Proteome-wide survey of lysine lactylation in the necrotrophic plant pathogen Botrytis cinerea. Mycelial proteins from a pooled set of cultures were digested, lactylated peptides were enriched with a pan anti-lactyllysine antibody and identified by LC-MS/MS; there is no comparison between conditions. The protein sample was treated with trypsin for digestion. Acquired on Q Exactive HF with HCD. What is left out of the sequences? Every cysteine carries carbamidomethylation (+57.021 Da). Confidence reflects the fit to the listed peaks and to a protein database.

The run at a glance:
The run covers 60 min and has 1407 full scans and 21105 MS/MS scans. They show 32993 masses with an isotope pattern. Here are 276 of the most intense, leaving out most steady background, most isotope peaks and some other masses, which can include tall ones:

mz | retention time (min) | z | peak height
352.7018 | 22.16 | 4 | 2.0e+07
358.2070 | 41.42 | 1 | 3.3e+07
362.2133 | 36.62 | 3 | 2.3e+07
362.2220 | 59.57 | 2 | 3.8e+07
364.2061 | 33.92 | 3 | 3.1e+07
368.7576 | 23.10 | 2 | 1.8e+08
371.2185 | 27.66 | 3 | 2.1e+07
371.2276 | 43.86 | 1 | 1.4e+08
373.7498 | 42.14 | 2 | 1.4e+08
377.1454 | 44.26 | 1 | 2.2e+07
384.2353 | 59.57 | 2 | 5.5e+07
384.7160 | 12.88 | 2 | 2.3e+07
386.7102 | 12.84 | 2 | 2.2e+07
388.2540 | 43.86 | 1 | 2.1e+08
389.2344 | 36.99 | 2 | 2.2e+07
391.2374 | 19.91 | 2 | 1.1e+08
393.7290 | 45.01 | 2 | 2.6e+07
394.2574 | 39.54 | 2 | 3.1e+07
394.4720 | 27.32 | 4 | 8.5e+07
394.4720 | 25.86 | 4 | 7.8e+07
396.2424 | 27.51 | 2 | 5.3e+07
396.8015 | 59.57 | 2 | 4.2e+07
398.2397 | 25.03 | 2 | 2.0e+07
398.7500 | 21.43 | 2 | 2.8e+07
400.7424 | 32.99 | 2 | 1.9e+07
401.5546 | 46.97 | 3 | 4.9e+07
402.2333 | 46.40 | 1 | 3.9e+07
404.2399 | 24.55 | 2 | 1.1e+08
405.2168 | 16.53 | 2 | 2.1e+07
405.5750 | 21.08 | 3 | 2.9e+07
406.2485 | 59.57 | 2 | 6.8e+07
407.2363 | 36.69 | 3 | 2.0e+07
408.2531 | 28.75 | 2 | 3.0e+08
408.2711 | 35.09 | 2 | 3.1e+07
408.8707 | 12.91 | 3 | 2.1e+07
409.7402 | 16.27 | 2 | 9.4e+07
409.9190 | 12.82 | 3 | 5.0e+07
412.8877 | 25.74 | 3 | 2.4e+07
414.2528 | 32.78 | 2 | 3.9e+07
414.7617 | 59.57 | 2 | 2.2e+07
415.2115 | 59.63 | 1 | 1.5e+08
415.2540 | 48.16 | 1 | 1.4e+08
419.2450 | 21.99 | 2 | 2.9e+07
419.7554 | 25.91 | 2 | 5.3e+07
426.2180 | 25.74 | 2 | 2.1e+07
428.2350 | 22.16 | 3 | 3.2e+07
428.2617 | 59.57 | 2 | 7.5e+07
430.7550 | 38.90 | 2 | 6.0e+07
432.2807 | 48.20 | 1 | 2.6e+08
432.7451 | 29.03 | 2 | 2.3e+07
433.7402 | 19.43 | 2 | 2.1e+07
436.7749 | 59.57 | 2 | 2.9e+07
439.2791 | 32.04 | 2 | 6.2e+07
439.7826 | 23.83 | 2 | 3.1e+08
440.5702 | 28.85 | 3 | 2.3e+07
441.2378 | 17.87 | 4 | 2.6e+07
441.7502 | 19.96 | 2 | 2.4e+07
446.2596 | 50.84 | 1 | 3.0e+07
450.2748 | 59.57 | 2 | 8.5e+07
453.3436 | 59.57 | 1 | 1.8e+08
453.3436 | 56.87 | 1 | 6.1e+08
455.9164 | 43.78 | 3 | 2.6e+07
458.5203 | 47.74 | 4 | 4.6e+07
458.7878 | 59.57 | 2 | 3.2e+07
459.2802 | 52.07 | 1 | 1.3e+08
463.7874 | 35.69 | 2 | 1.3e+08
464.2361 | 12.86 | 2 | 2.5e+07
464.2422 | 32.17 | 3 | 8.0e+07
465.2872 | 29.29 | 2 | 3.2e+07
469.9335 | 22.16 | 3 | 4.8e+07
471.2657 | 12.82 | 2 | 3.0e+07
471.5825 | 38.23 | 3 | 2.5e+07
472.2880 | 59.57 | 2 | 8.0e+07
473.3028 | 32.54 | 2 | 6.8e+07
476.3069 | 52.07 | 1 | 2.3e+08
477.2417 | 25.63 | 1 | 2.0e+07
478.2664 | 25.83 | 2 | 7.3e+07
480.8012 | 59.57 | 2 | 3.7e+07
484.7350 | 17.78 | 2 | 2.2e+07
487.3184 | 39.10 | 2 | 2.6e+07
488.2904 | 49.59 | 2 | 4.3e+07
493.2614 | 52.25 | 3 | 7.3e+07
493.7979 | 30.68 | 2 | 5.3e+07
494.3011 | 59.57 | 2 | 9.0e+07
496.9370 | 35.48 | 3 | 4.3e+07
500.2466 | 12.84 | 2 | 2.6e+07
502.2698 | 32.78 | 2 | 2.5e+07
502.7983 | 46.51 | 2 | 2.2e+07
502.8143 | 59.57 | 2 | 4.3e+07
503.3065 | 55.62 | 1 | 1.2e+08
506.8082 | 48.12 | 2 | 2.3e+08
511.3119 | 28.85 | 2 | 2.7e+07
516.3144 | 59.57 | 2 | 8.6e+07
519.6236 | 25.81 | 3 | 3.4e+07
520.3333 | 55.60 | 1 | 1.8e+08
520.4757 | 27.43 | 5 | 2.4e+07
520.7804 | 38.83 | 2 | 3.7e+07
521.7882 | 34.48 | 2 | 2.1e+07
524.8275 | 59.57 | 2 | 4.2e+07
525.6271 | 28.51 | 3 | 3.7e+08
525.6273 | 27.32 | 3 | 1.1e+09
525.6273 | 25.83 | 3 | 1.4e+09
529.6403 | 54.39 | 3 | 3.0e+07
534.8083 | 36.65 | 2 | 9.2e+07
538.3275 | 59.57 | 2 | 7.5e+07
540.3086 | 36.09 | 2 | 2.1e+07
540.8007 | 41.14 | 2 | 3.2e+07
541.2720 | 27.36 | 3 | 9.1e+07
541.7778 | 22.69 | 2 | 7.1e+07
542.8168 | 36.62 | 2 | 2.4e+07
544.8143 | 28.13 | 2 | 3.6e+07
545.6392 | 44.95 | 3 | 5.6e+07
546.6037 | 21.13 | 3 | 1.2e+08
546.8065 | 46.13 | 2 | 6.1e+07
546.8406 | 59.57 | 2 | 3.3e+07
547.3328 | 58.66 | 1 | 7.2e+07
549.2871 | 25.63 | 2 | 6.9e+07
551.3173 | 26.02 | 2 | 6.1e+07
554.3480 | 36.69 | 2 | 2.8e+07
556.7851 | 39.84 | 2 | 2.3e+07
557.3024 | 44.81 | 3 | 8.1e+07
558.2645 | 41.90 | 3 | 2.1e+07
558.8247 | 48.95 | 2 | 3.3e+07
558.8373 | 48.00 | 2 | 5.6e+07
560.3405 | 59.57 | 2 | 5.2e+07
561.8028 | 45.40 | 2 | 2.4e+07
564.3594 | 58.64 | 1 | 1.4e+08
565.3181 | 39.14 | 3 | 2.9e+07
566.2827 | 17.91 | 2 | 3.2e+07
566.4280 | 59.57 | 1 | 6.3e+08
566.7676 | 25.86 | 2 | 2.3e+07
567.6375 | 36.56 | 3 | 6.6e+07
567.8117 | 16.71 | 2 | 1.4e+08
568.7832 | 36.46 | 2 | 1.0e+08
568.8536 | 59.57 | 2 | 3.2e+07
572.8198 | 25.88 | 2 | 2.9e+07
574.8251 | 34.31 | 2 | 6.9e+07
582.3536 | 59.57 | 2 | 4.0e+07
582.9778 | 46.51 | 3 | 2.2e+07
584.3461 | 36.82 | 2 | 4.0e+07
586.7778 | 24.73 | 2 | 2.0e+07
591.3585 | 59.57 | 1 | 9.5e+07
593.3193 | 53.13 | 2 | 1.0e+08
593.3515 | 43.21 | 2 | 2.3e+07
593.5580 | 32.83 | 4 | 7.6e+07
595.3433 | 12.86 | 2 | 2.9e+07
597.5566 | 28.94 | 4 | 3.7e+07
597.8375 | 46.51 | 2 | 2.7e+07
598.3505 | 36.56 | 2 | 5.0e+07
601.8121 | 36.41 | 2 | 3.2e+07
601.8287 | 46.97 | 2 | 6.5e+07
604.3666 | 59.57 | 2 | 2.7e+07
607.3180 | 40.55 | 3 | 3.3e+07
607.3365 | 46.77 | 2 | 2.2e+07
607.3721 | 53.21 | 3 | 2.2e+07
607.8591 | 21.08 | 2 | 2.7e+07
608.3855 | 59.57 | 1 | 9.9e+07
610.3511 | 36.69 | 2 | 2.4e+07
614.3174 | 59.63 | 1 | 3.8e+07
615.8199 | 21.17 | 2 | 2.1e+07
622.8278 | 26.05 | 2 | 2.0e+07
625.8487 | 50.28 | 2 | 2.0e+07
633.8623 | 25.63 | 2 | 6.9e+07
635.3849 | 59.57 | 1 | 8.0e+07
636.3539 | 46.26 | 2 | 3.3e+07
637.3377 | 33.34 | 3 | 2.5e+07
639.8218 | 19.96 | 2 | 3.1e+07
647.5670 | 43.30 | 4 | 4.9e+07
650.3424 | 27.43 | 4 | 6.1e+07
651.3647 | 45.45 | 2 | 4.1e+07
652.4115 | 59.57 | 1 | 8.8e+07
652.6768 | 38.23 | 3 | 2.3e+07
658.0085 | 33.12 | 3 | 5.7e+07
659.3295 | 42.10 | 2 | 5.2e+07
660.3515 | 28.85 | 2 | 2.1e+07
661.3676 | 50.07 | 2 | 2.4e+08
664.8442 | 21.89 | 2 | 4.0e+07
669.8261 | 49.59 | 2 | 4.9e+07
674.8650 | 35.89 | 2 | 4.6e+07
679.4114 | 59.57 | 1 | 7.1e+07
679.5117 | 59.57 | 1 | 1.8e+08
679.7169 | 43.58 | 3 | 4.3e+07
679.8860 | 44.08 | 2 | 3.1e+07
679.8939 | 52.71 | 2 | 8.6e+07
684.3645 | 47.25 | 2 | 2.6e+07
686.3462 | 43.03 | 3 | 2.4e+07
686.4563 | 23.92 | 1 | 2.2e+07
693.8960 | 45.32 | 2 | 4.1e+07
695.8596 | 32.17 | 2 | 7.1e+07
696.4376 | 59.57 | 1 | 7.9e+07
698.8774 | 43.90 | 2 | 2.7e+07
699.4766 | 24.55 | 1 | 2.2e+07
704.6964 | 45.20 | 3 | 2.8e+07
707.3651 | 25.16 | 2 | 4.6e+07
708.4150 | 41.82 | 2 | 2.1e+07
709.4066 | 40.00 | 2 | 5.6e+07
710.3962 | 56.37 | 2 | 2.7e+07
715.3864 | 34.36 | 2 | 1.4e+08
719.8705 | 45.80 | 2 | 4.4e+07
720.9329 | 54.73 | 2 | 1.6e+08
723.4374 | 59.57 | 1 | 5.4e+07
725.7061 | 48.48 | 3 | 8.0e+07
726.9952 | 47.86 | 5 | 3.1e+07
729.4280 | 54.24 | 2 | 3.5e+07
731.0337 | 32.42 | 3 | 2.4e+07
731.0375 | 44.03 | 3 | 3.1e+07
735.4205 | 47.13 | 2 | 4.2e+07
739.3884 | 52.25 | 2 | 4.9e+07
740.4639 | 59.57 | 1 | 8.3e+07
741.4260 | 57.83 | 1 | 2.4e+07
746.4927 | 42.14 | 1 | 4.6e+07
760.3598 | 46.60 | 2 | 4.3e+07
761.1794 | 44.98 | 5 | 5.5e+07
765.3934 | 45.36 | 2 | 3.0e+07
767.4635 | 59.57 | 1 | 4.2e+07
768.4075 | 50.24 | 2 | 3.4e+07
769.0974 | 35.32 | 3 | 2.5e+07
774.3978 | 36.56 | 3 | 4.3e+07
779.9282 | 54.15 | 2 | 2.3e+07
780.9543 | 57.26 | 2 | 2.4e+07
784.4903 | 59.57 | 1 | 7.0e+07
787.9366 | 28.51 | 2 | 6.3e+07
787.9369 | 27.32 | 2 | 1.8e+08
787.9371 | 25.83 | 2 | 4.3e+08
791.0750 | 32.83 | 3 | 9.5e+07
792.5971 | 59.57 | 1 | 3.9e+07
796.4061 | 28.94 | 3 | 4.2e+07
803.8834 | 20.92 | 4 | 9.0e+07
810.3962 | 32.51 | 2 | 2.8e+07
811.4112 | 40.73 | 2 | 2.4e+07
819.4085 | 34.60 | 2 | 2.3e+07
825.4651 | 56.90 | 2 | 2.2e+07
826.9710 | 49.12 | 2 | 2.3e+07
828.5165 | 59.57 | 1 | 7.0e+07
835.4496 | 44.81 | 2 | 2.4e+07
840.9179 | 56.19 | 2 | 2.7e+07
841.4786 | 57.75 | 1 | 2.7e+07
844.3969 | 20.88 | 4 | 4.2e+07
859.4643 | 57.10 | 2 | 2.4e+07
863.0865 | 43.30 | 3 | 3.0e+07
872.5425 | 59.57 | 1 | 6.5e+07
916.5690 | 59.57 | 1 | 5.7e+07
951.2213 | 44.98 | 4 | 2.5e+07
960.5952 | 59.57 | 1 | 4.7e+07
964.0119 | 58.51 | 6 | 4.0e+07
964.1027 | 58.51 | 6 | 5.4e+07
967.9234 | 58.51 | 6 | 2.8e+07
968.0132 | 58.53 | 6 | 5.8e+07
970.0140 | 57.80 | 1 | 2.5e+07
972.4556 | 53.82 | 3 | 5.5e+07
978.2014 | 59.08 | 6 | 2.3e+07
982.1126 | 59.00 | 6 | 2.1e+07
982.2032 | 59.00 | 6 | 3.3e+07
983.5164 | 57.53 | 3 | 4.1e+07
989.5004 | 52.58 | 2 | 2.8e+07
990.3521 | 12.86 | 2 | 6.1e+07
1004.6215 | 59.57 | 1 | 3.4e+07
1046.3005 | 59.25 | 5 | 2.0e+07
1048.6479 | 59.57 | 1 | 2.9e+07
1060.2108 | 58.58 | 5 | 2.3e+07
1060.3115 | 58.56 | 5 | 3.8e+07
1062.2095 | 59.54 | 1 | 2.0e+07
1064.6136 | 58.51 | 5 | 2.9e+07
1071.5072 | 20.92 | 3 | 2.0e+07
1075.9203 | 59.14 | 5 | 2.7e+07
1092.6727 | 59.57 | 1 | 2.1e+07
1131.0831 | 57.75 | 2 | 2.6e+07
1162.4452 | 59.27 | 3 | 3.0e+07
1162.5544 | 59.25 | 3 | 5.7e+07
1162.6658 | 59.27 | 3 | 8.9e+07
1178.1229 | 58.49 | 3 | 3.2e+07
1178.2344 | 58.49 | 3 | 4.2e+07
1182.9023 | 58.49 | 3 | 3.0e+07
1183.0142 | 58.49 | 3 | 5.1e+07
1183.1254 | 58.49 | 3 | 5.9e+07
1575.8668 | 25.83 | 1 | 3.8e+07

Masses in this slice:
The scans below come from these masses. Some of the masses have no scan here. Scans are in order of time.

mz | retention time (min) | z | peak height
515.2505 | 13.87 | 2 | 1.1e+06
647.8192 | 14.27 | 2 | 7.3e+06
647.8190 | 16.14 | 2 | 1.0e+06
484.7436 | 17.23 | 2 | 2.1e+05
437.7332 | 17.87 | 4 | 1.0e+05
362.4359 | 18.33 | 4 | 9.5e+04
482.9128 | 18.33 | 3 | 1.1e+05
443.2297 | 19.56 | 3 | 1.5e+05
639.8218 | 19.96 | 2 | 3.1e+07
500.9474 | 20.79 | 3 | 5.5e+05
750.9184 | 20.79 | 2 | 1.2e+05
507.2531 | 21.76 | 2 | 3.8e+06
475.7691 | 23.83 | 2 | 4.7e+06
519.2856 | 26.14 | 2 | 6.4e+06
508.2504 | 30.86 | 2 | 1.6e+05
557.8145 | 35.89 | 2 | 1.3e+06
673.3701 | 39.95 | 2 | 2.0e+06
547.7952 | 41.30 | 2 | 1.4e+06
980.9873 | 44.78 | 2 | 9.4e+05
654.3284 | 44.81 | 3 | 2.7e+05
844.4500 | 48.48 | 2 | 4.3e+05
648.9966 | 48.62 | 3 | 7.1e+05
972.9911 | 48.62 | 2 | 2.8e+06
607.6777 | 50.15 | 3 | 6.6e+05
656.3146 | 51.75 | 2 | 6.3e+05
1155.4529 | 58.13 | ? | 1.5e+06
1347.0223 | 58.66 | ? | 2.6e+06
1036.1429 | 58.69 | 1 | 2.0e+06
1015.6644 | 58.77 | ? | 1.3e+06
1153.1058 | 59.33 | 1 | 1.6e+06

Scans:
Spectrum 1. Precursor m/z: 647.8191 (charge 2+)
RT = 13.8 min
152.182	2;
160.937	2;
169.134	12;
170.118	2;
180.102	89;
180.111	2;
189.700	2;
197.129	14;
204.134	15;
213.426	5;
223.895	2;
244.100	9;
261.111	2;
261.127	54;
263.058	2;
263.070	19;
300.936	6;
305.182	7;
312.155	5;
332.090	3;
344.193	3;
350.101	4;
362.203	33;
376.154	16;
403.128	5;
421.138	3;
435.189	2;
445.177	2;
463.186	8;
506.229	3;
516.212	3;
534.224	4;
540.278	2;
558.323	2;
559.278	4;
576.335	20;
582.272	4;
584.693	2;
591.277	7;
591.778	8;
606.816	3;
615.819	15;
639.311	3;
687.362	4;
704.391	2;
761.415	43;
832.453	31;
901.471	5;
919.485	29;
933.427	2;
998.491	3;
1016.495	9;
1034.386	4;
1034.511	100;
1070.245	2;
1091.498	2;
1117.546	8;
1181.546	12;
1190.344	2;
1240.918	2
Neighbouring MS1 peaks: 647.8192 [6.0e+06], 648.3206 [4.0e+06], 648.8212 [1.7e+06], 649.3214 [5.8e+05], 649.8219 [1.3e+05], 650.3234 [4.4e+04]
Explained peaks: 204.134 y2, 305.182 y3, 362.203 y4, 576.335 y5, 704.391 y6, 761.415 y7, 832.453 y8, 919.485 y9, 1034.511 y10, 1181.546 y11, 591.277 y11(2+), 261.127 b2, 376.154 b3, 463.186 b4, 534.224 b5, 933.427 b8, 1091.498 b10, 344.193 y4-H2O, 558.323 y5-H2O, 687.362 y6-NH3, 901.471 y9-H2O, 1016.495 y10-H2O, 1117.546 y11-CH4SO, 559.278 y11-CH4SO(2+), 582.272 y11-H2O(2+), 197.129 b2-CH4SO, 312.155 b3-CH4SO, 445.177 b4-H2O, 516.212 b5-H2O, 435.189 a4, 506.229 a5, 615.819 precursor-CH4SO(2+), 639.311 precursor-NH3(2+), 263.070 int. M(+15.99)D, 332.090 int. M(+15.99)DS-H2O, 350.101 int. M(+15.99)DS, 421.138 int. M(+15.99)DSA, 591.778 y11(2+) 13C
Peptide: IM(+15.99)DSAGQK(+86.04)GTGK
Probability: 90%

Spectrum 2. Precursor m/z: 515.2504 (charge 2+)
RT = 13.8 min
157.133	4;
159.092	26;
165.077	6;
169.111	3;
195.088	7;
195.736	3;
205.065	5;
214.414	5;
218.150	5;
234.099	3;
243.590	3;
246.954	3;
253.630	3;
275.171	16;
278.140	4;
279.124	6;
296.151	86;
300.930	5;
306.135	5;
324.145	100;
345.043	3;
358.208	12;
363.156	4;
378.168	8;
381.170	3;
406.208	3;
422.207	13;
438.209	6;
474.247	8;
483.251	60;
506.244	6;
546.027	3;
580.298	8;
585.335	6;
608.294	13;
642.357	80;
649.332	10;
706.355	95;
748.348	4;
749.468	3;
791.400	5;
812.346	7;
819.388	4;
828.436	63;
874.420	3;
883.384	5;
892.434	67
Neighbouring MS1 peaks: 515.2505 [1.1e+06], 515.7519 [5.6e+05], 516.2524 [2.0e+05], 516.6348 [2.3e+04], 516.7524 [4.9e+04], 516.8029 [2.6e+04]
Explained peaks: 218.150 y2, 275.171 y3, 422.207 y4, 649.332 y7, 706.355 y8, 892.434 y9, 324.145 b2, 381.170 b3, 608.294 b6, 378.168 b7(2+), 812.346 b8, 883.384 b9, 358.208 y4-CH4SO, 585.335 y7-CH4SO, 642.357 y8-CH4SO, 828.436 y9-CH4SO, 438.209 y9-NH3(2+), 306.135 b2-H2O, 363.156 b3-H2O, 748.348 b8-CH4SO, 819.388 b9-CH4SO, 296.151 a2, 580.298 a6, 483.251 precursor-CH4SO(2+), 506.244 precursor-H2O(2+), 205.065 int. M(+15.99)G, 159.092 immonium W
Peptide: HWGGGIM(+15.99)GAK
Probability: 99%

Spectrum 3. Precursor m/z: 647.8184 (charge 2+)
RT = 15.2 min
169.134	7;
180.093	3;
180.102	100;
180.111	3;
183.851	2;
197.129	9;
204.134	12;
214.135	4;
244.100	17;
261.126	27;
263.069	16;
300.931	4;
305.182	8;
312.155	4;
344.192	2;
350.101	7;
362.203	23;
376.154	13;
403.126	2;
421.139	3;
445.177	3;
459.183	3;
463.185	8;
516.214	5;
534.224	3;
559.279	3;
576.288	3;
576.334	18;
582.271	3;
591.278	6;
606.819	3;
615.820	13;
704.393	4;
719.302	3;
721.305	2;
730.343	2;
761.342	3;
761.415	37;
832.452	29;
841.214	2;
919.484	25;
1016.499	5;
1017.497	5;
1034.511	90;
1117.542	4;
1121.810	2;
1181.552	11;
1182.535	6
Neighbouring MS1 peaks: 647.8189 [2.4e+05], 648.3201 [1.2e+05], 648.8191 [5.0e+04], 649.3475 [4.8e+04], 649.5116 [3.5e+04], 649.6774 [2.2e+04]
Same precursor as scan 1. The peaks in common include that scan's y5, y6, y7, y8, y9, y10, y11 and y11(2+).
Explained peaks: 204.134 y2, 305.182 y3, 362.203 y4, 576.334 y5, 704.393 y6, 761.415 y7, 832.452 y8, 919.484 y9, 1034.511 y10, 1181.552 y11, 591.278 y11(2+), 261.126 b2, 376.154 b3, 463.185 b4, 534.224 b5, 719.302 b7, 344.192 y4-H2O, 1016.499 y10-H2O, 1117.542 y11-CH4SO, 559.279 y11-CH4SO(2+), 582.271 y11-H2O(2+), 197.129 b2-CH4SO, 312.155 b3-CH4SO, 445.177 b4-H2O, 516.214 b5-H2O, 615.820 precursor-CH4SO(2+), 263.069 int. M(+15.99)D, 350.101 int. M(+15.99)DS, 421.139 int. M(+15.99)DSA, 1017.497 y10-H2O 13C
Peptide: IM(+15.99)DSAGQK(+86.04)GTGK
Probability: 90%

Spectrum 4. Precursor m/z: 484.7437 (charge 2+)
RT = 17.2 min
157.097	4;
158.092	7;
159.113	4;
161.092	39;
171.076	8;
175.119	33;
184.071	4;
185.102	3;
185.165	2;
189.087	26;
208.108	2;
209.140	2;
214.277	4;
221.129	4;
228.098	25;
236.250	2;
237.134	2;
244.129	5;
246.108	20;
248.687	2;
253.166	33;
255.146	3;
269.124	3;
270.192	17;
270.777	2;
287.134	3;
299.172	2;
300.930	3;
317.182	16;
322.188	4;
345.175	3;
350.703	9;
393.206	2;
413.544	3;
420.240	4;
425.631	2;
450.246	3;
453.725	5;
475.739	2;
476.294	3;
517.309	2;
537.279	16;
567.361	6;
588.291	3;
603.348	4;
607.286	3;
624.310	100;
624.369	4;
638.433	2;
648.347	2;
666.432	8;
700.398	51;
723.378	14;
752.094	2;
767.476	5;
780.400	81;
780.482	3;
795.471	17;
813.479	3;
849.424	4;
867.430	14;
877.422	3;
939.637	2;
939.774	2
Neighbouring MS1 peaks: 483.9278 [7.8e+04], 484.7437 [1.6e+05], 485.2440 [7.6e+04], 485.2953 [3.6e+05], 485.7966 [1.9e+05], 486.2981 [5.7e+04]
Explained peaks: 175.119 y1, 322.188 y2, 450.246 y3, 537.279 y4, 624.310 y5, 723.378 y6, 780.400 y7, 867.430 y8, 189.087 b2, 246.108 b3, 345.175 b4, 158.092 y1-NH3, 607.286 y5-NH3, 849.424 y8-H2O, 171.076 b2-H2O, 228.098 b3-H2O, 161.092 a2, 317.182 a4, 475.739 precursor-H2O(2+), 157.097 int. GV, 244.129 int. SGV
Peptide: TSGVSSQFR
Probability: 99%

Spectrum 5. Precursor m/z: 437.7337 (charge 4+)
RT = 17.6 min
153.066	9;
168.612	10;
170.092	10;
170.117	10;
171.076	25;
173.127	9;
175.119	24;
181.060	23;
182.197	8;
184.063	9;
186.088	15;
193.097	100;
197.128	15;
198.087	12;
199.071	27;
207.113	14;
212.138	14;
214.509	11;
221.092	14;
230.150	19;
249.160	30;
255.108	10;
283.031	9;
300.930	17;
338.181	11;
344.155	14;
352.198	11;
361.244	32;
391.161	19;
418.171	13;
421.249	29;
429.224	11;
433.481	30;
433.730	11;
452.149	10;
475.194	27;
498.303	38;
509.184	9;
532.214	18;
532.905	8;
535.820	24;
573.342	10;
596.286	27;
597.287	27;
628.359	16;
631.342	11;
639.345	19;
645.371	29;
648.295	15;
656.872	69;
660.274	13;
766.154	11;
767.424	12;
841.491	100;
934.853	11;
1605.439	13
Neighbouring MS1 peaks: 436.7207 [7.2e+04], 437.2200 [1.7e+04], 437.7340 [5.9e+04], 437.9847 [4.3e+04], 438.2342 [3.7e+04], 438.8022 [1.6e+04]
Explained peaks: 361.244 y2, 498.303 y3, 645.371 y4, 841.491 y6, 421.249 y6(2+), 535.820 y8(2+), 628.359 y10(2+), 656.872 y11(2+), 198.087 b2-H2O, 199.071 b2-NH3, 255.108 b3-H2O, 418.171 b4-H2O, 475.194 b5-H2O, 532.214 b6-H2O, 660.274 b7-H2O, 433.481 precursor-NH3(4+), 186.088 int. GQ, 193.097 int. GY-CO, 197.128 int. PV, 212.138 int. TK-H2O, 221.092 int. GY, 230.150 int. TK, 344.155 int. GGQT, 352.198 int. HK(+86.04), 433.730 precursor-NH3(4+) 13C
Peptide: QSGYGGQTKPVFHK(+86.04)K
Probability: 90%

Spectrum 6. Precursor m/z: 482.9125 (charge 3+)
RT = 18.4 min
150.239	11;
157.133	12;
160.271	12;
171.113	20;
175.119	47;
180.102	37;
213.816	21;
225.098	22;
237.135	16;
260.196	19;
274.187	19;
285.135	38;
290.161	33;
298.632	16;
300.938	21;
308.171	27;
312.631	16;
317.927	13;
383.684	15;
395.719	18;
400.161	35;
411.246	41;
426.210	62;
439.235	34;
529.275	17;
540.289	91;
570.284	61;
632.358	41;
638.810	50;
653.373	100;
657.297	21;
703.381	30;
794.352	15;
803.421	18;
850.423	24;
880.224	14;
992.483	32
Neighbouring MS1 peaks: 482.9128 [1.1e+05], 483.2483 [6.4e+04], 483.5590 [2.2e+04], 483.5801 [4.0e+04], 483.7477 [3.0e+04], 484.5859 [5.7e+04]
Explained peaks: 175.119 y1, 274.187 y2, 411.246 y3, 540.289 y4, 653.373 y5, 395.719 y6(2+), 439.235 y7(2+), 992.483 y8, 570.284 y9(2+), 638.810 y10(2+), 426.210 y10(3+), 171.113 b2, 308.171 b3, 657.297 b6, 794.352 b7, 290.161 b3-H2O, 225.098 int. SH, 237.135 int. VH, 285.135 int. HF, 400.161 int. HFD
Peptide: AVHFDSHLEHVR
Probability: 99%

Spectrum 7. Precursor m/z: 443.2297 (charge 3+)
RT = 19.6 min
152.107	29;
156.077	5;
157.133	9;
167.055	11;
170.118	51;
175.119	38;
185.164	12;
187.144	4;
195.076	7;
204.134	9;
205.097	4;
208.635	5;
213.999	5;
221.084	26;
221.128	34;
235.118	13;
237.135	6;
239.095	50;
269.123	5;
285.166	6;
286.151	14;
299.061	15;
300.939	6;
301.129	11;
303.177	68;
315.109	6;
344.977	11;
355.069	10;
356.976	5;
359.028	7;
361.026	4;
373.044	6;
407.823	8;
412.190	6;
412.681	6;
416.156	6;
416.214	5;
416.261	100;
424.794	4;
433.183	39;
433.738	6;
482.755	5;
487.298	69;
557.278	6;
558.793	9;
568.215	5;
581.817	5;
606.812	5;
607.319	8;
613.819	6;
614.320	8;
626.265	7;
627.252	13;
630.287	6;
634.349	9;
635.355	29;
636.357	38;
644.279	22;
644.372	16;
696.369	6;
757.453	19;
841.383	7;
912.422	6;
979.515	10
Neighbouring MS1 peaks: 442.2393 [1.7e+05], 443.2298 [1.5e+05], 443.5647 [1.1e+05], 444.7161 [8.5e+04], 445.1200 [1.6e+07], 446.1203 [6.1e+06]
Explained peaks: 175.119 y1, 303.177 y2, 416.261 y3, 208.635 y3(2+), 487.298 y4, 979.515 y7, 558.793 y8(2+), 607.319 y9(2+), 627.252 b5, 841.383 b6, 912.422 b7, 285.166 y2-H2O, 286.151 y2-NH3, 195.076 b2-NH3, 412.190 b6-H2O(2+), 412.681 b6-NH3(2+), 416.156 int. HYD, 630.287 int. HYDK(+86.04)
Peptide: NPHYDK(+86.04)AIQR
Probability: 90%

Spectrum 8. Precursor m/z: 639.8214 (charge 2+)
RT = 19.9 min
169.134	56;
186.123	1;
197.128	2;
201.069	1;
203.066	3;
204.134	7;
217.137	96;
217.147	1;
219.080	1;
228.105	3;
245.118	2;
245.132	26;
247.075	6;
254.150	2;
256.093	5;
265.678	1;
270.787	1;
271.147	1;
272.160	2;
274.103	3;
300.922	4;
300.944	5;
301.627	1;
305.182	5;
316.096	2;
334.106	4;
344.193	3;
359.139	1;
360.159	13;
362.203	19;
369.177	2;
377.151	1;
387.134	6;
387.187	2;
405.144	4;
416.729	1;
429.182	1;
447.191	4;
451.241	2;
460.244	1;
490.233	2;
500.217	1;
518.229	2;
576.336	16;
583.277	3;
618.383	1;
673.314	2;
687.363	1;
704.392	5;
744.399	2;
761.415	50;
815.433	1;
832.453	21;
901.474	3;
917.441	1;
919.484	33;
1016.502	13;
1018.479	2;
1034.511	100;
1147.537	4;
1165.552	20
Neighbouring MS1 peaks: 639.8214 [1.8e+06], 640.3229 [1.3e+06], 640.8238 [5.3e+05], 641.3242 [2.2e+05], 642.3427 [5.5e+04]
Relative to scan 3, the neutral mass is about 15.99 Da lighter. Recurring here: scan 3's y3, y4, y5, y6, y7, y8, y9 and y10. Shifted by that mass: scan 3's b2 to 245.132, b3 to 360.159, b4 to 447.191, b5 to 518.229, y11 to 1165.552.
Explained peaks: 204.134 y2, 305.182 y3, 362.203 y4, 576.336 y5, 704.392 y6, 761.415 y7, 832.453 y8, 416.729 y8(2+), 919.484 y9, 460.244 y9(2+), 1034.511 y10, 1165.552 y11, 583.277 y11(2+), 245.132 b2, 360.159 b3, 447.191 b4, 518.229 b5, 917.441 b8, 186.123 y2-H2O, 344.193 y4-H2O, 687.363 y6-NH3, 815.433 y8-NH3, 901.474 y9-H2O, 451.241 y9-H2O(2+), 1016.502 y10-H2O, 1147.537 y11-H2O, 429.182 b4-H2O, 500.217 b5-H2O, 217.137 a2, 490.233 a5, 203.066 int. DS, 219.080 int. MD-CO, 247.075 int. MD, 256.093 int. DSA-H2O, 272.160 int. K(+86.04)G, 274.103 int. DSA, 316.096 int. MDS-H2O, 334.106 int. MDS, 405.144 int. MDSA
Peptide: IMDSAGQK(+86.04)GTGK
Probability: 90%

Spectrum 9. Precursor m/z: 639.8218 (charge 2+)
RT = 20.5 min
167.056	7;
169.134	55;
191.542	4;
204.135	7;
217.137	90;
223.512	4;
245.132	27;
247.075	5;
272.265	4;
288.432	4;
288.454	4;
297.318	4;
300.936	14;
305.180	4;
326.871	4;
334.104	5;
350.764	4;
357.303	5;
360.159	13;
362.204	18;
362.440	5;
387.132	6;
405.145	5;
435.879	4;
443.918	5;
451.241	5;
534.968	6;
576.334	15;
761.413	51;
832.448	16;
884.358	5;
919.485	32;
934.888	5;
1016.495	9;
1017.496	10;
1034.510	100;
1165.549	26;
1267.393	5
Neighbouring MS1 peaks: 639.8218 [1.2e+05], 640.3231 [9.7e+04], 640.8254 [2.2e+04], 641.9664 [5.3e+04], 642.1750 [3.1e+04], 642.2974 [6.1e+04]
Same precursor as scan 8. The peaks in common include that scan's y3, y4, y5, y7, y8, y9, y10 and y11.
Explained peaks: 204.135 y2, 305.180 y3, 362.204 y4, 576.334 y5, 761.413 y7, 832.448 y8, 919.485 y9, 1034.510 y10, 1165.549 y11, 245.132 b2, 360.159 b3, 451.241 y9-H2O(2+), 1016.495 y10-H2O, 1017.496 y10-NH3, 217.137 a2, 247.075 int. MD, 334.104 int. MDS, 405.145 int. MDSA
Peptide: IMDSAGQK(+86.04)GTGK
Probability: 90%

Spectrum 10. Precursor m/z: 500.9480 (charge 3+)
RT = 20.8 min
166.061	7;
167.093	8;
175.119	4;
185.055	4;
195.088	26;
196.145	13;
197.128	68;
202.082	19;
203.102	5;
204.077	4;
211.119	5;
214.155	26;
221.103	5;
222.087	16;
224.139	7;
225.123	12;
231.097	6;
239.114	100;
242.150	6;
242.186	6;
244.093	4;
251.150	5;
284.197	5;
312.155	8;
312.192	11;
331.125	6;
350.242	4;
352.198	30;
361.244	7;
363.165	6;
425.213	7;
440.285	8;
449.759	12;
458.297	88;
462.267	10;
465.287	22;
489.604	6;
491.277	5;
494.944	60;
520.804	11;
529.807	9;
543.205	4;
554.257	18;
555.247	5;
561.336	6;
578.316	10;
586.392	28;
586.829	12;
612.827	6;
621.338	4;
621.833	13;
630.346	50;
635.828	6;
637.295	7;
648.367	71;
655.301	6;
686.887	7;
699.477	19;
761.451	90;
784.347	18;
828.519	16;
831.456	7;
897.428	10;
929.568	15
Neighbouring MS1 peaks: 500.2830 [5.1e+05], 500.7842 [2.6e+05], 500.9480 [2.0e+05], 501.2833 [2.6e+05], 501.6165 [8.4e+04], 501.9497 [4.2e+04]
Explained peaks: 361.244 y2, 458.297 y3, 586.392 y4, 699.477 y5, 350.242 y5(2+), 828.519 y6, 929.568 y7, 465.287 y7(2+), 529.807 y8(2+), 586.829 y9(2+), 630.346 y10(2+), 686.887 y11(2+), 242.150 b2, 440.285 y3-H2O, 520.804 y8-H2O(2+), 578.316 y9-NH3(2+), 621.338 y10-H2O(2+), 621.833 y10-NH3(2+), 224.139 b2-H2O, 225.123 b2-NH3, 312.155 b3-NH3, 425.213 b4-H2O, 554.257 b5-H2O, 655.301 b6-H2O, 784.347 b7-H2O, 897.428 b8-H2O, 214.155 a2, 494.944 precursor-H2O(3+), 202.082 int. SN, 203.102 int. ET-CO, 231.097 int. ET, 242.186 int. LK, 244.093 int. NE, 284.197 int. PK(+86.04)-CO, 312.192 int. PK(+86.04), 331.125 int. SNE
Peptide: QLSNETELKPK(+86.04)K
Probability: 85%

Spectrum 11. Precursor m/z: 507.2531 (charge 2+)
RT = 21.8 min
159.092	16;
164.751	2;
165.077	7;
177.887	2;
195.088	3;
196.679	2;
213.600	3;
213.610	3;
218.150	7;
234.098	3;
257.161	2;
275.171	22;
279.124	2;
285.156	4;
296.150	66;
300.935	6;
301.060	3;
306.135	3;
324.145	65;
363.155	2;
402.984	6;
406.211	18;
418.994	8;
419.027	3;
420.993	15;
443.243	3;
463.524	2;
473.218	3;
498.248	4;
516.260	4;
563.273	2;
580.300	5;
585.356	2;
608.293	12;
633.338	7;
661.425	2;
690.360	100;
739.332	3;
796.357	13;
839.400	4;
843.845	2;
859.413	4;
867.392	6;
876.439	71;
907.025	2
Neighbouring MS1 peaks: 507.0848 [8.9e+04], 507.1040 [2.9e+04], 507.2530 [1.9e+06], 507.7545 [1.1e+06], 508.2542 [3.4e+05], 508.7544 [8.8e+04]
Against scan 2, the neutral mass is about 15.99 Da lighter. The peaks in common include that scan's b2, b6, y2 and y3. Moved by the same mass: scan 2's b8 to 796.357, b9 to 867.392, y4 to 406.211, y7 to 633.338, y8 to 690.360.
Explained peaks: 218.150 y2, 275.171 y3, 406.211 y4, 633.338 y7, 690.360 y8, 876.439 y9, 324.145 b2, 608.293 b6, 739.332 b7, 796.357 b8, 867.392 b9, 257.161 y3-H2O, 859.413 y9-NH3, 306.135 b2-H2O, 363.155 b3-H2O, 296.150 a2, 580.300 a6, 839.400 a9, 498.248 precursor-H2O(2+), 285.156 int. GGGI, 159.092 immonium W
Peptide: HWGGGIMGAK
Probability: 99%

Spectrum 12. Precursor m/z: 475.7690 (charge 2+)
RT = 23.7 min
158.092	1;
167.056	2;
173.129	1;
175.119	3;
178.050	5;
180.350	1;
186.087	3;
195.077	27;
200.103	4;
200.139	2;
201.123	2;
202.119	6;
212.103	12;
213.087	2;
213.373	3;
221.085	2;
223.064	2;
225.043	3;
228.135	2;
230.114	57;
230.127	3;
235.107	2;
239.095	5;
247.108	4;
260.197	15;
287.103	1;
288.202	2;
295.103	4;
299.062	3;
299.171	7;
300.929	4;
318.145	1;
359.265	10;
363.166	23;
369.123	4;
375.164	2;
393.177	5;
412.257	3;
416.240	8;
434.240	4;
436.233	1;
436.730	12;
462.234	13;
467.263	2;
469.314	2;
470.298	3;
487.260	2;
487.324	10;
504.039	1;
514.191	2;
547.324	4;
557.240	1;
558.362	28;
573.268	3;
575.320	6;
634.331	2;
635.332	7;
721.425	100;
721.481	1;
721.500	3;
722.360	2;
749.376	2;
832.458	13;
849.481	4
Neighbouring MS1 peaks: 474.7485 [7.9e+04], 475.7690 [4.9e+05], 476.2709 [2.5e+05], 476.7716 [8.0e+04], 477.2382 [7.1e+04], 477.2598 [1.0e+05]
Explained peaks: 260.197 y2, 359.265 y3, 487.324 y4, 558.362 y5, 721.425 y6, 849.481 y7, 230.114 b2, 393.177 b3, 469.314 y4-H2O, 470.298 y4-NH3, 832.458 y7-NH3, 212.103 b2-H2O, 213.087 b2-NH3, 375.164 b3-H2O, 202.119 a2, 200.103 int. AQ, 200.139 int. QV-CO, 228.135 int. QV, 235.107 int. YA, 299.171 int. AQV, 363.166 int. QYA, 412.257 int. AQVL, 462.234 int. YAQV
Peptide: TQYAQVLK
Probability: 99%

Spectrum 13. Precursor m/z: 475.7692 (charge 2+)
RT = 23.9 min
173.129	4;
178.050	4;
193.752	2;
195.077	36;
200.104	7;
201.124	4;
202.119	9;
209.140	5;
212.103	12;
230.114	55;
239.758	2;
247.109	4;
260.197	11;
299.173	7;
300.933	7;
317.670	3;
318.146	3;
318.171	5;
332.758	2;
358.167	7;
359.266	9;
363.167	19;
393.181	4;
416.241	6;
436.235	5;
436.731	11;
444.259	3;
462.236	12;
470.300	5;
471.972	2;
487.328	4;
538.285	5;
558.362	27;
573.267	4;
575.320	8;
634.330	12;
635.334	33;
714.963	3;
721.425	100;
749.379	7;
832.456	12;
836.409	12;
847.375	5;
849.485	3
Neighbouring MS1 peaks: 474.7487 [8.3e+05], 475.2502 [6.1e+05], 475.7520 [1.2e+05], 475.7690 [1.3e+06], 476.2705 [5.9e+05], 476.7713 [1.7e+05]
The same precursor as scan 12 and at about the same time. The peaks in common include scan 12's b2, b3, y2, y3, y4, y5, y6 and y7.
Explained peaks: 260.197 y2, 359.266 y3, 487.328 y4, 558.362 y5, 721.425 y6, 849.485 y7, 230.114 b2, 393.181 b3, 470.300 y4-NH3, 832.456 y7-NH3, 212.103 b2-H2O, 202.119 a2, 200.104 int. AQ, 299.173 int. AQV, 363.167 int. QYA, 462.236 int. YAQV
Peptide: TQYAQVLK
Probability: 99%

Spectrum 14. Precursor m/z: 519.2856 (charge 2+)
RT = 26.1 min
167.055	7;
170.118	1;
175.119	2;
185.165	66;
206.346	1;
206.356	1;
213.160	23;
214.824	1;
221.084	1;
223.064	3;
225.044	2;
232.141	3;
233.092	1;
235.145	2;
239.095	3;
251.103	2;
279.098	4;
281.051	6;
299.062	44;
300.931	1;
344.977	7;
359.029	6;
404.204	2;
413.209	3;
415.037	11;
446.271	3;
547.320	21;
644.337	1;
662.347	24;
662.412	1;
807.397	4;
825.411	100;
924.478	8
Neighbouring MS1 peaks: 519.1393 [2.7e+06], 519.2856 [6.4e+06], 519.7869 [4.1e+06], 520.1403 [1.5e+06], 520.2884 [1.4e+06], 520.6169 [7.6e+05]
Explained peaks: 175.119 y1, 232.141 y2, 446.271 y3, 547.320 y4, 662.347 y5, 825.411 y6, 413.209 y6(2+), 924.478 y7, 213.160 b2, 644.337 y5-H2O, 807.397 y6-H2O, 404.204 y6-H2O(2+), 185.165 a2, 251.103 int. YD-CO, 279.098 int. YD
Peptide: LVYDTK(+86.04)GR
Probability: 90%

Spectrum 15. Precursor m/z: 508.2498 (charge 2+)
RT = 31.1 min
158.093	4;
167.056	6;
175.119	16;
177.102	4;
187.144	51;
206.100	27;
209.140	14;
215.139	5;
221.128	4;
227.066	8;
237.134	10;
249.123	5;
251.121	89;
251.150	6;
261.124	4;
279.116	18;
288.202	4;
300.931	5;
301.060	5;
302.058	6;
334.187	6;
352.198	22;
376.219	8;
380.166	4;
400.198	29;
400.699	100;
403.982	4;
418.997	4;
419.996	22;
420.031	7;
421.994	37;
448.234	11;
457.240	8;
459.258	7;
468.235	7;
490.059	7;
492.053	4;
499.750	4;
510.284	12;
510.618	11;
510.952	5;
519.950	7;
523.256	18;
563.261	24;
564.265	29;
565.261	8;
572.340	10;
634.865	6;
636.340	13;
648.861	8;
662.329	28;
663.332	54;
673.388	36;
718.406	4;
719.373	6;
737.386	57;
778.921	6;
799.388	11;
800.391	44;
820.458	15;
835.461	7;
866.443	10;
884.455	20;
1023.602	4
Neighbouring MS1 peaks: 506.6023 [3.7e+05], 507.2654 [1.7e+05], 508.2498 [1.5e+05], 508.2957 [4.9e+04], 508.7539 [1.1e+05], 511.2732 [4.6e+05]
Explained peaks: 376.219 y4, 523.256 y5, 636.340 y6, 737.386 y7, 884.455 y8, 279.116 b2, 380.166 b3, 459.258 y5-CH4SO, 572.340 y6-CH4SO, 673.388 y7-CH4SO, 719.373 y7-H2O, 820.458 y8-CH4SO, 866.443 y8-H2O, 251.121 a2
Peptide: MFTIM(+15.99)GTAK
Probability: 98%

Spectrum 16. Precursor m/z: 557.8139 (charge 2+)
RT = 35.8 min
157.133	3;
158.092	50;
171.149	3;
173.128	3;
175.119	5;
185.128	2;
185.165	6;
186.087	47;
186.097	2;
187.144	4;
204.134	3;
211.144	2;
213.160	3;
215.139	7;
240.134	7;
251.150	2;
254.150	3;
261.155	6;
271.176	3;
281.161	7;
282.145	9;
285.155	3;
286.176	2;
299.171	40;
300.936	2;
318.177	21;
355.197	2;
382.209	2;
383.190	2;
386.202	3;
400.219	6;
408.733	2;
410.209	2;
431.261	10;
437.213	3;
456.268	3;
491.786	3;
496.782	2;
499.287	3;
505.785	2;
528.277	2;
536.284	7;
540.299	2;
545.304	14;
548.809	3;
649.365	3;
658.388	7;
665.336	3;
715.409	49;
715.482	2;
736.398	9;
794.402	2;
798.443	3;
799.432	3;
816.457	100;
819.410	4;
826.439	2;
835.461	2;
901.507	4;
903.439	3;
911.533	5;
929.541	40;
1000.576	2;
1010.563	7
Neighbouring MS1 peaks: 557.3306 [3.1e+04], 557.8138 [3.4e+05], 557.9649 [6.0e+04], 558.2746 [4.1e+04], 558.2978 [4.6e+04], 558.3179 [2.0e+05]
Explained peaks: 204.134 y2, 261.155 y3, 318.177 y4, 431.261 y5, 545.304 y6, 658.388 y7, 715.409 y8, 816.457 y9, 408.733 y9(2+), 929.541 y10, 1000.576 y11, 186.087 b2, 299.171 b3, 400.219 b4, 528.277 y6-NH3, 798.443 y9-H2O, 799.432 y9-NH3, 911.533 y10-H2O, 456.268 y10-H2O(2+), 491.786 y11-H2O(2+), 281.161 b3-H2O, 282.145 b3-NH3, 382.209 b4-H2O, 383.190 b4-NH3, 158.092 a2, 271.176 a3, 548.809 precursor-H2O(2+), 157.133 int. AL-CO, 185.128 int. AL, 187.144 int. LT-CO, 215.139 int. LT, 285.155 int. GLN, 286.176 int. ALT, 386.202 int. TGLN
Peptide: NALTGLNIGGGK
Probability: 99%

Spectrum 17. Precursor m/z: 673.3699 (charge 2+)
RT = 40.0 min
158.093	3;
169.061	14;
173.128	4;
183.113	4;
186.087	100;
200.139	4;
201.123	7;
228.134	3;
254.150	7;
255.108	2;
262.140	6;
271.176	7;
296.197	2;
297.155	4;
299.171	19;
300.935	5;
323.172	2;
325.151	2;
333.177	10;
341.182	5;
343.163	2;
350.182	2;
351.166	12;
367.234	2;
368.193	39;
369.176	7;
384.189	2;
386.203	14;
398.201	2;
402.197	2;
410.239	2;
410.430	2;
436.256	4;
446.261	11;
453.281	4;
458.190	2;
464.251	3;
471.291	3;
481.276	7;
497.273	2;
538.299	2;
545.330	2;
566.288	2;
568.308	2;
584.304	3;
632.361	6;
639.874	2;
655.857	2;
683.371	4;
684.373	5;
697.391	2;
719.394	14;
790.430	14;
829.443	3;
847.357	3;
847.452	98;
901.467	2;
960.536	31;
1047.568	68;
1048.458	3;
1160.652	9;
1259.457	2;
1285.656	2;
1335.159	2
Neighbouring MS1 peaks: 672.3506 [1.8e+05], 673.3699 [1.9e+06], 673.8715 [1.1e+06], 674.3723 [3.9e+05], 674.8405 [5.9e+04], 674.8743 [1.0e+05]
Explained peaks: 262.140 y2, 333.177 y3, 446.261 y4, 545.330 y5, 632.361 y6, 719.394 y7, 790.430 y8, 847.452 y9, 960.536 y10, 1047.568 y11, 1160.652 y12, 186.087 b2, 299.171 b3, 386.203 b4, 829.443 y9-H2O, 169.061 b2-NH3, 368.193 b4-H2O, 369.176 b4-NH3, 481.276 b5-H2O, 538.299 b6-H2O, 158.093 a2, 271.176 a3, 173.128 int. IS-CO, 183.113 int. IS-H2O, 200.139 int. NI-CO, 201.123 int. IS, 228.134 int. NI
Peptide: ANISIGASSVLADK
Probability: 99%

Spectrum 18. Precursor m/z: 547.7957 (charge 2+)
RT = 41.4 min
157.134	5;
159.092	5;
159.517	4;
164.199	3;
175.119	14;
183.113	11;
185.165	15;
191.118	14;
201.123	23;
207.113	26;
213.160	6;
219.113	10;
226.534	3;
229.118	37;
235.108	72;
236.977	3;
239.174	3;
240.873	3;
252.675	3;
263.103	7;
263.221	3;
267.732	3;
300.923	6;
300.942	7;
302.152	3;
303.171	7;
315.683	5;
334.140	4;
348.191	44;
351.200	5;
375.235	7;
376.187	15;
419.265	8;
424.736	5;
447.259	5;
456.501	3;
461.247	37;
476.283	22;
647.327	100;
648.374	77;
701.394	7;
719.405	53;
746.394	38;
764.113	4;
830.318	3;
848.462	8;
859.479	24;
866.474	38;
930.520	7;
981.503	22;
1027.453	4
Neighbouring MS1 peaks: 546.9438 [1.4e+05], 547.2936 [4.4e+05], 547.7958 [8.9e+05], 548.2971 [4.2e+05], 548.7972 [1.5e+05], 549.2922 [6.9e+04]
Explained peaks: 175.119 y1, 375.235 y3, 476.283 y4, 648.374 y6, 719.405 y7, 866.474 y8, 981.503 y9, 229.118 b2, 376.187 b3, 315.683 y6-H2O(2+), 701.394 y7-H2O, 351.200 y7-H2O(2+), 848.462 y8-H2O, 424.736 y8-H2O(2+), 201.123 a2, 348.191 a3, 191.118 int. FA-CO, 219.113 int. FA, 263.103 int. DF, 334.140 int. DFA
Peptide: LDFATATSIR
Probability: 95%
Further peaks fit a co-eluting peptide: YALVWGASAR (2+), giving 235.108 b2, 447.259 b4, 461.247 y5, 647.327 y6, 746.394 y7, 859.479 y8, 930.520 y9

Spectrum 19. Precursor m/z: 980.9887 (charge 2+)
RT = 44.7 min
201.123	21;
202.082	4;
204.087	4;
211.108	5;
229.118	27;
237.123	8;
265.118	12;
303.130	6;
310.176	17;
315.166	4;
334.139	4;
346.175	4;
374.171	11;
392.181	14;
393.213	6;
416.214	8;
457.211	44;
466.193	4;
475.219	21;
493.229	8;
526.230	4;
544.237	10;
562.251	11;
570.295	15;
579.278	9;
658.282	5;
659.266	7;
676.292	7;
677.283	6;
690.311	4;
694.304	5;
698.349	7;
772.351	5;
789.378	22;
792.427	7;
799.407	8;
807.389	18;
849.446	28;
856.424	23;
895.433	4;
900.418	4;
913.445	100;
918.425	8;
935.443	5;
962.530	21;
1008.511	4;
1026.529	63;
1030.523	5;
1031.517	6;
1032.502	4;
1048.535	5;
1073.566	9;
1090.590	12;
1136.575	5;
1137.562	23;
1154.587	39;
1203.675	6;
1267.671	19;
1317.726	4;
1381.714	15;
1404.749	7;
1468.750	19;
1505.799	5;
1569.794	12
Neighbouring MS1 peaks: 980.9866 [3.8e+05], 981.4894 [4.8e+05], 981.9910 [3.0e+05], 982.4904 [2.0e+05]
Explained peaks: 310.176 y2, 457.211 y3, 570.295 y4, 698.349 y5, 799.407 y6, 856.424 y7, 913.445 y8, 1026.529 y9, 1154.587 y10, 1267.671 y11, 1381.714 y12, 1468.750 y13, 1569.794 y14, 229.118 b2, 392.181 b3, 493.229 b4, 694.304 b6, 807.389 b7, 935.443 b8, 1048.535 b9, 393.213 y3-CH4SO, 792.427 y7-CH4SO, 849.446 y8-CH4SO, 895.433 y8-H2O, 962.530 y9-CH4SO, 1008.511 y9-H2O, 1090.590 y10-CH4SO, 1136.575 y10-H2O, 1137.562 y10-NH3, 1203.675 y11-CH4SO, 1404.749 y13-CH4SO, 1505.799 y14-CH4SO, 211.108 b2-H2O, 374.171 b3-H2O, 475.219 b4-H2O, 562.251 b5-H2O, 676.292 b6-H2O, 677.283 b6-NH3, 789.378 b7-H2O, 918.425 b8-NH3, 1030.523 b9-H2O, 201.123 a2, 202.082 int. SN, 237.123 int. YT-CO, 265.118 int. YT, 303.130 int. TSN, 315.166 int. SNL, 416.214 int. TSNL, 466.193 int. YTSN
Peptide: EVYTSNLQLGGTQIM(+15.99)YK
Probability: 99%

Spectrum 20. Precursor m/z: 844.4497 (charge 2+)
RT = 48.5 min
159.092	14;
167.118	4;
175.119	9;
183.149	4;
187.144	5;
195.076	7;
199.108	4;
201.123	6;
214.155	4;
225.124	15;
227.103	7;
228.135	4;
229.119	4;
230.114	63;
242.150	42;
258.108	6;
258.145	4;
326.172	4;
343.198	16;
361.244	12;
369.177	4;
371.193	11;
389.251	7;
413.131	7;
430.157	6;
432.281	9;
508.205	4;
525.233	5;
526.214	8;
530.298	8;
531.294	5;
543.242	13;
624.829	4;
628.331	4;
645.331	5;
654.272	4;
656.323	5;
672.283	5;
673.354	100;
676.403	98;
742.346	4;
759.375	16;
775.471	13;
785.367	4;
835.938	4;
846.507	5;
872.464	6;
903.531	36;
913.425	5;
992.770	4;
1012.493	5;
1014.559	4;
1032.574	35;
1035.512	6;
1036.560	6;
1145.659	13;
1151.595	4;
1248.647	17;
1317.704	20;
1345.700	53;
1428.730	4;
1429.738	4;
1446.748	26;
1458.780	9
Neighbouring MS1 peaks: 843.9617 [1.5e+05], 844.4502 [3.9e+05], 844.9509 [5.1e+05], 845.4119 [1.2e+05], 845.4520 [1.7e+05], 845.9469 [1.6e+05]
Explained peaks: 361.244 y2, 432.281 y3, 676.403 y5, 775.471 y6, 846.507 y7, 903.531 y8, 1032.574 y9, 1145.659 y10, 1317.704 y12, 1446.748 y13, 242.150 b2, 371.193 b3, 543.242 b5, 656.323 b6, 785.367 b7, 913.425 b9, 1012.493 b10, 1014.559 y9-H2O, 1428.730 y13-H2O, 225.124 b2-NH3, 525.233 b5-H2O, 526.214 b5-NH3, 214.155 a2, 343.198 a3, 628.331 a6, 835.938 precursor-NH3(2+), 201.123 int. DI-CO, 228.135 int. GAV, 229.119 int. DI, 230.114 int. QE-CO, 258.108 int. QE, 430.157 int. QEGD, 530.298 int. PFAK(+86.04), 1429.738 y13-H2O 13C
Peptide: LQEGDIEGAVPFAK(+86.04)K
Probability: 85%

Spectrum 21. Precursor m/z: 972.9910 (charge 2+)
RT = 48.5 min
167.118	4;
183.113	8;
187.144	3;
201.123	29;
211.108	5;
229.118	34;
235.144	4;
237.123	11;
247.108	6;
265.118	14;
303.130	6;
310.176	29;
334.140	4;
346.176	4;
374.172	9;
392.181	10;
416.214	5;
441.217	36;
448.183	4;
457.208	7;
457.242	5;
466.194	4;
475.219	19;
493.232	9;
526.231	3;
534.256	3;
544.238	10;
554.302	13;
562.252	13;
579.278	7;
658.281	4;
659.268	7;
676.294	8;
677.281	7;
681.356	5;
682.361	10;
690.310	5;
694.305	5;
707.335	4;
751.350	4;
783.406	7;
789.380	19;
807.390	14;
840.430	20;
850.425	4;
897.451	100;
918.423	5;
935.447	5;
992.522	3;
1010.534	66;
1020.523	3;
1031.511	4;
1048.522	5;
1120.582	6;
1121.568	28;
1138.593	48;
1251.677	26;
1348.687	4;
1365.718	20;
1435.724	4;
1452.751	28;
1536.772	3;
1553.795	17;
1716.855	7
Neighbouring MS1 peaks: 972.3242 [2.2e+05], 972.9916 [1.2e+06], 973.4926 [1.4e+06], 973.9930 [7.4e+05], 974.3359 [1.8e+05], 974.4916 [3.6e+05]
Relative to scan 19, this peptide measures about 16.00 Da lighter. The peaks in common include scan 19's b2, b3, b4, b6, b7, b8, b9 and y2. Shifted by that mass: that scan's y3 to 441.217, y4 to 554.302, y5 to 682.361, y6 to 783.406, y7 to 840.430.
Explained peaks: 310.176 y2, 441.217 y3, 554.302 y4, 682.361 y5, 783.406 y6, 840.430 y7, 897.451 y8, 1010.534 y9, 1138.593 y10, 1251.677 y11, 1365.718 y12, 1452.751 y13, 1553.795 y14, 1716.855 y15, 229.118 b2, 392.181 b3, 493.232 b4, 694.305 b6, 807.390 b7, 935.447 b8, 1048.522 b9, 992.522 y9-H2O, 1120.582 y10-H2O, 1121.568 y10-NH3, 1348.687 y12-NH3, 1435.724 y13-NH3, 1536.772 y14-NH3, 850.425 y15-NH3(2+), 211.108 b2-H2O, 374.172 b3-H2O, 475.219 b4-H2O, 562.252 b5-H2O, 676.294 b6-H2O, 677.281 b6-NH3, 789.380 b7-H2O, 918.423 b8-NH3, 1031.511 b9-NH3, 201.123 a2, 237.123 int. YT-CO, 247.108 int. YT-H2O, 265.118 int. YT, 303.130 int. TSN, 416.214 int. TSNL, 466.194 int. YTSN
Peptide: EVYTSNLQLGGTQIMYK
Probability: 99%

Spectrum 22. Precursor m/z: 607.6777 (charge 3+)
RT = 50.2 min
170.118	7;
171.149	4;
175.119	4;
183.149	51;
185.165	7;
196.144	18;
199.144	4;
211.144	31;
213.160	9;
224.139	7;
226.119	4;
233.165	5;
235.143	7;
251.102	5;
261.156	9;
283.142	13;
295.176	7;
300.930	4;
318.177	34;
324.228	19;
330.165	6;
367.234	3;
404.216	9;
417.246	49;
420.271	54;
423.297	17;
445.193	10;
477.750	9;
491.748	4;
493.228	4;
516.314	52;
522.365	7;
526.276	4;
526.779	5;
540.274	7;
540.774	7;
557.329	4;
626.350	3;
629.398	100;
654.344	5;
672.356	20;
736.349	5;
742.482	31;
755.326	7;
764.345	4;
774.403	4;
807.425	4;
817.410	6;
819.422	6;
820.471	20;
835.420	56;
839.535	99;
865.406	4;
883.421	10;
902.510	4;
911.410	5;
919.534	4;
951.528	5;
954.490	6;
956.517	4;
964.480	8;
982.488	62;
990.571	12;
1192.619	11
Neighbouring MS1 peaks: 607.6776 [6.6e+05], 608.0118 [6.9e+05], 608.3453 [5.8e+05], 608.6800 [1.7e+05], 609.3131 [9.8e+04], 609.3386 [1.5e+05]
Explained peaks: 261.156 y2, 318.177 y3, 417.246 y4, 516.314 y5, 629.398 y6, 742.482 y7, 839.535 y8, 420.271 y8(2+), 557.329 b4, 672.356 b5, 835.420 b6, 982.488 b7, 491.748 b7(2+), 540.274 b8(2+), 1192.619 b9, 211.144 b2-NH3, 654.344 b5-H2O, 817.410 b6-H2O, 964.480 b7-H2O, 807.425 a6, 954.490 a7, 171.149 int. VV-CO, 185.165 int. IV-CO, 199.144 int. VV, 213.160 int. IV, 324.228 int. PII, 330.165 int. DK(+86.04), 423.297 int. PIIV, 445.193 int. DK(+86.04)D, 493.228 int. K(+86.04)DY, 522.365 int. PIIVV, 540.774 b8(2+) 13C
Peptide: VKDK(+86.04)DYFPIIVVGNK
Probability: 70%
Alternative assignments: VK(+86.04)DKDYFPIIVVGNK (15%)
The fragments leave the site open.

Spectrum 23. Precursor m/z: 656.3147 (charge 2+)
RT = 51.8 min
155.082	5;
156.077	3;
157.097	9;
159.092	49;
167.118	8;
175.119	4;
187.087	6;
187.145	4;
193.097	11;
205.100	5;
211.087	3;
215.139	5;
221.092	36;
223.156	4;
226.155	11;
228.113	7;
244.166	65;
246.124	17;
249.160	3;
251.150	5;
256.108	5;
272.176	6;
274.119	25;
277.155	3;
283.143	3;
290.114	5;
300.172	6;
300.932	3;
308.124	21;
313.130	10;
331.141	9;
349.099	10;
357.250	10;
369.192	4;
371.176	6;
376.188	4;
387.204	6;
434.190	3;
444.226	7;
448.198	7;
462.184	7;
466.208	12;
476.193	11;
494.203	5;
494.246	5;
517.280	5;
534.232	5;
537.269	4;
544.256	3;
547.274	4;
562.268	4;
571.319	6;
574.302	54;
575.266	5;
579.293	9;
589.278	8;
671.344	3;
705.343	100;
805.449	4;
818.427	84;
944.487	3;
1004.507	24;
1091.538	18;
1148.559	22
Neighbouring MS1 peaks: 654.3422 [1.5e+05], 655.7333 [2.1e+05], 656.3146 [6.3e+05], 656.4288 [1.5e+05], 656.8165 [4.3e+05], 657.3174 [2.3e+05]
Explained peaks: 244.166 y2, 357.250 y3, 517.280 y4, 574.302 y5, 705.343 y6, 818.427 y7, 1004.507 y8, 1091.538 y9, 1148.559 y10, 221.092 b2, 308.124 b3, 494.203 b4, 226.155 y2-H2O, 494.246 y8-NH3(2+), 537.269 y9-H2O(2+), 290.114 b3-H2O, 476.193 b4-H2O, 589.278 b5-H2O, 193.097 a2, 466.208 a4, 246.124 int. SW-CO, 256.108 int. SW-H2O, 272.176 int. WL-CO, 274.119 int. SW, 300.172 int. WL, 313.130 int. GSW-H2O, 331.141 int. GSW, 349.099 int. MGC, 369.192 int. SWL-H2O, 371.176 int. CLP, 387.204 int. SWL, 444.226 int. GSWL, 462.184 int. LMGC, 159.092 immonium W
Peptide: YGSWLMGCLPK
Probability: 99%

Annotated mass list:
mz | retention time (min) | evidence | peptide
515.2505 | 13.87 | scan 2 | HWGGGIM(+15.99)GAK
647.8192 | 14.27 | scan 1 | IM(+15.99)DSAGQK(+86.04)GTGK
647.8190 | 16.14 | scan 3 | IM(+15.99)DSAGQK(+86.04)GTGK
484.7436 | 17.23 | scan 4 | TSGVSSQFR
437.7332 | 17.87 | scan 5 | QSGYGGQTKPVFHK(+86.04)K
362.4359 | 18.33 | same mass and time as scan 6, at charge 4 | AVHFDSHLEHVR
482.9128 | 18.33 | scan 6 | AVHFDSHLEHVR
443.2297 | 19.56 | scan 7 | NPHYDK(+86.04)AIQR
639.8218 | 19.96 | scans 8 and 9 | IMDSAGQK(+86.04)GTGK
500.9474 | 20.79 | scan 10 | QLSNETELKPK(+86.04)K
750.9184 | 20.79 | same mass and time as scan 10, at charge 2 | QLSNETELKPK(+86.04)K
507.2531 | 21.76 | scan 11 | HWGGGIMGAK
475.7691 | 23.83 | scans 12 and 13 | TQYAQVLK
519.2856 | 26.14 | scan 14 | LVYDTK(+86.04)GR
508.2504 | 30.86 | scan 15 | MFTIM(+15.99)GTAK
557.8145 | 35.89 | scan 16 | NALTGLNIGGGK
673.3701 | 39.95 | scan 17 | ANISIGASSVLADK
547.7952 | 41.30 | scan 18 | LDFATATSIR
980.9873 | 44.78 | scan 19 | EVYTSNLQLGGTQIM(+15.99)YK
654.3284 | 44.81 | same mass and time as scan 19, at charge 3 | EVYTSNLQLGGTQIM(+15.99)YK
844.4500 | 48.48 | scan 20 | LQEGDIEGAVPFAK(+86.04)K
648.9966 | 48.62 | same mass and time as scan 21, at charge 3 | EVYTSNLQLGGTQIMYK
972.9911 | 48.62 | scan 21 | EVYTSNLQLGGTQIMYK
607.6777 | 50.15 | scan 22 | VKDK(+86.04)DYFPIIVVGNK (site uncertain)
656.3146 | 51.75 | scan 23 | YGSWLMGCLPK
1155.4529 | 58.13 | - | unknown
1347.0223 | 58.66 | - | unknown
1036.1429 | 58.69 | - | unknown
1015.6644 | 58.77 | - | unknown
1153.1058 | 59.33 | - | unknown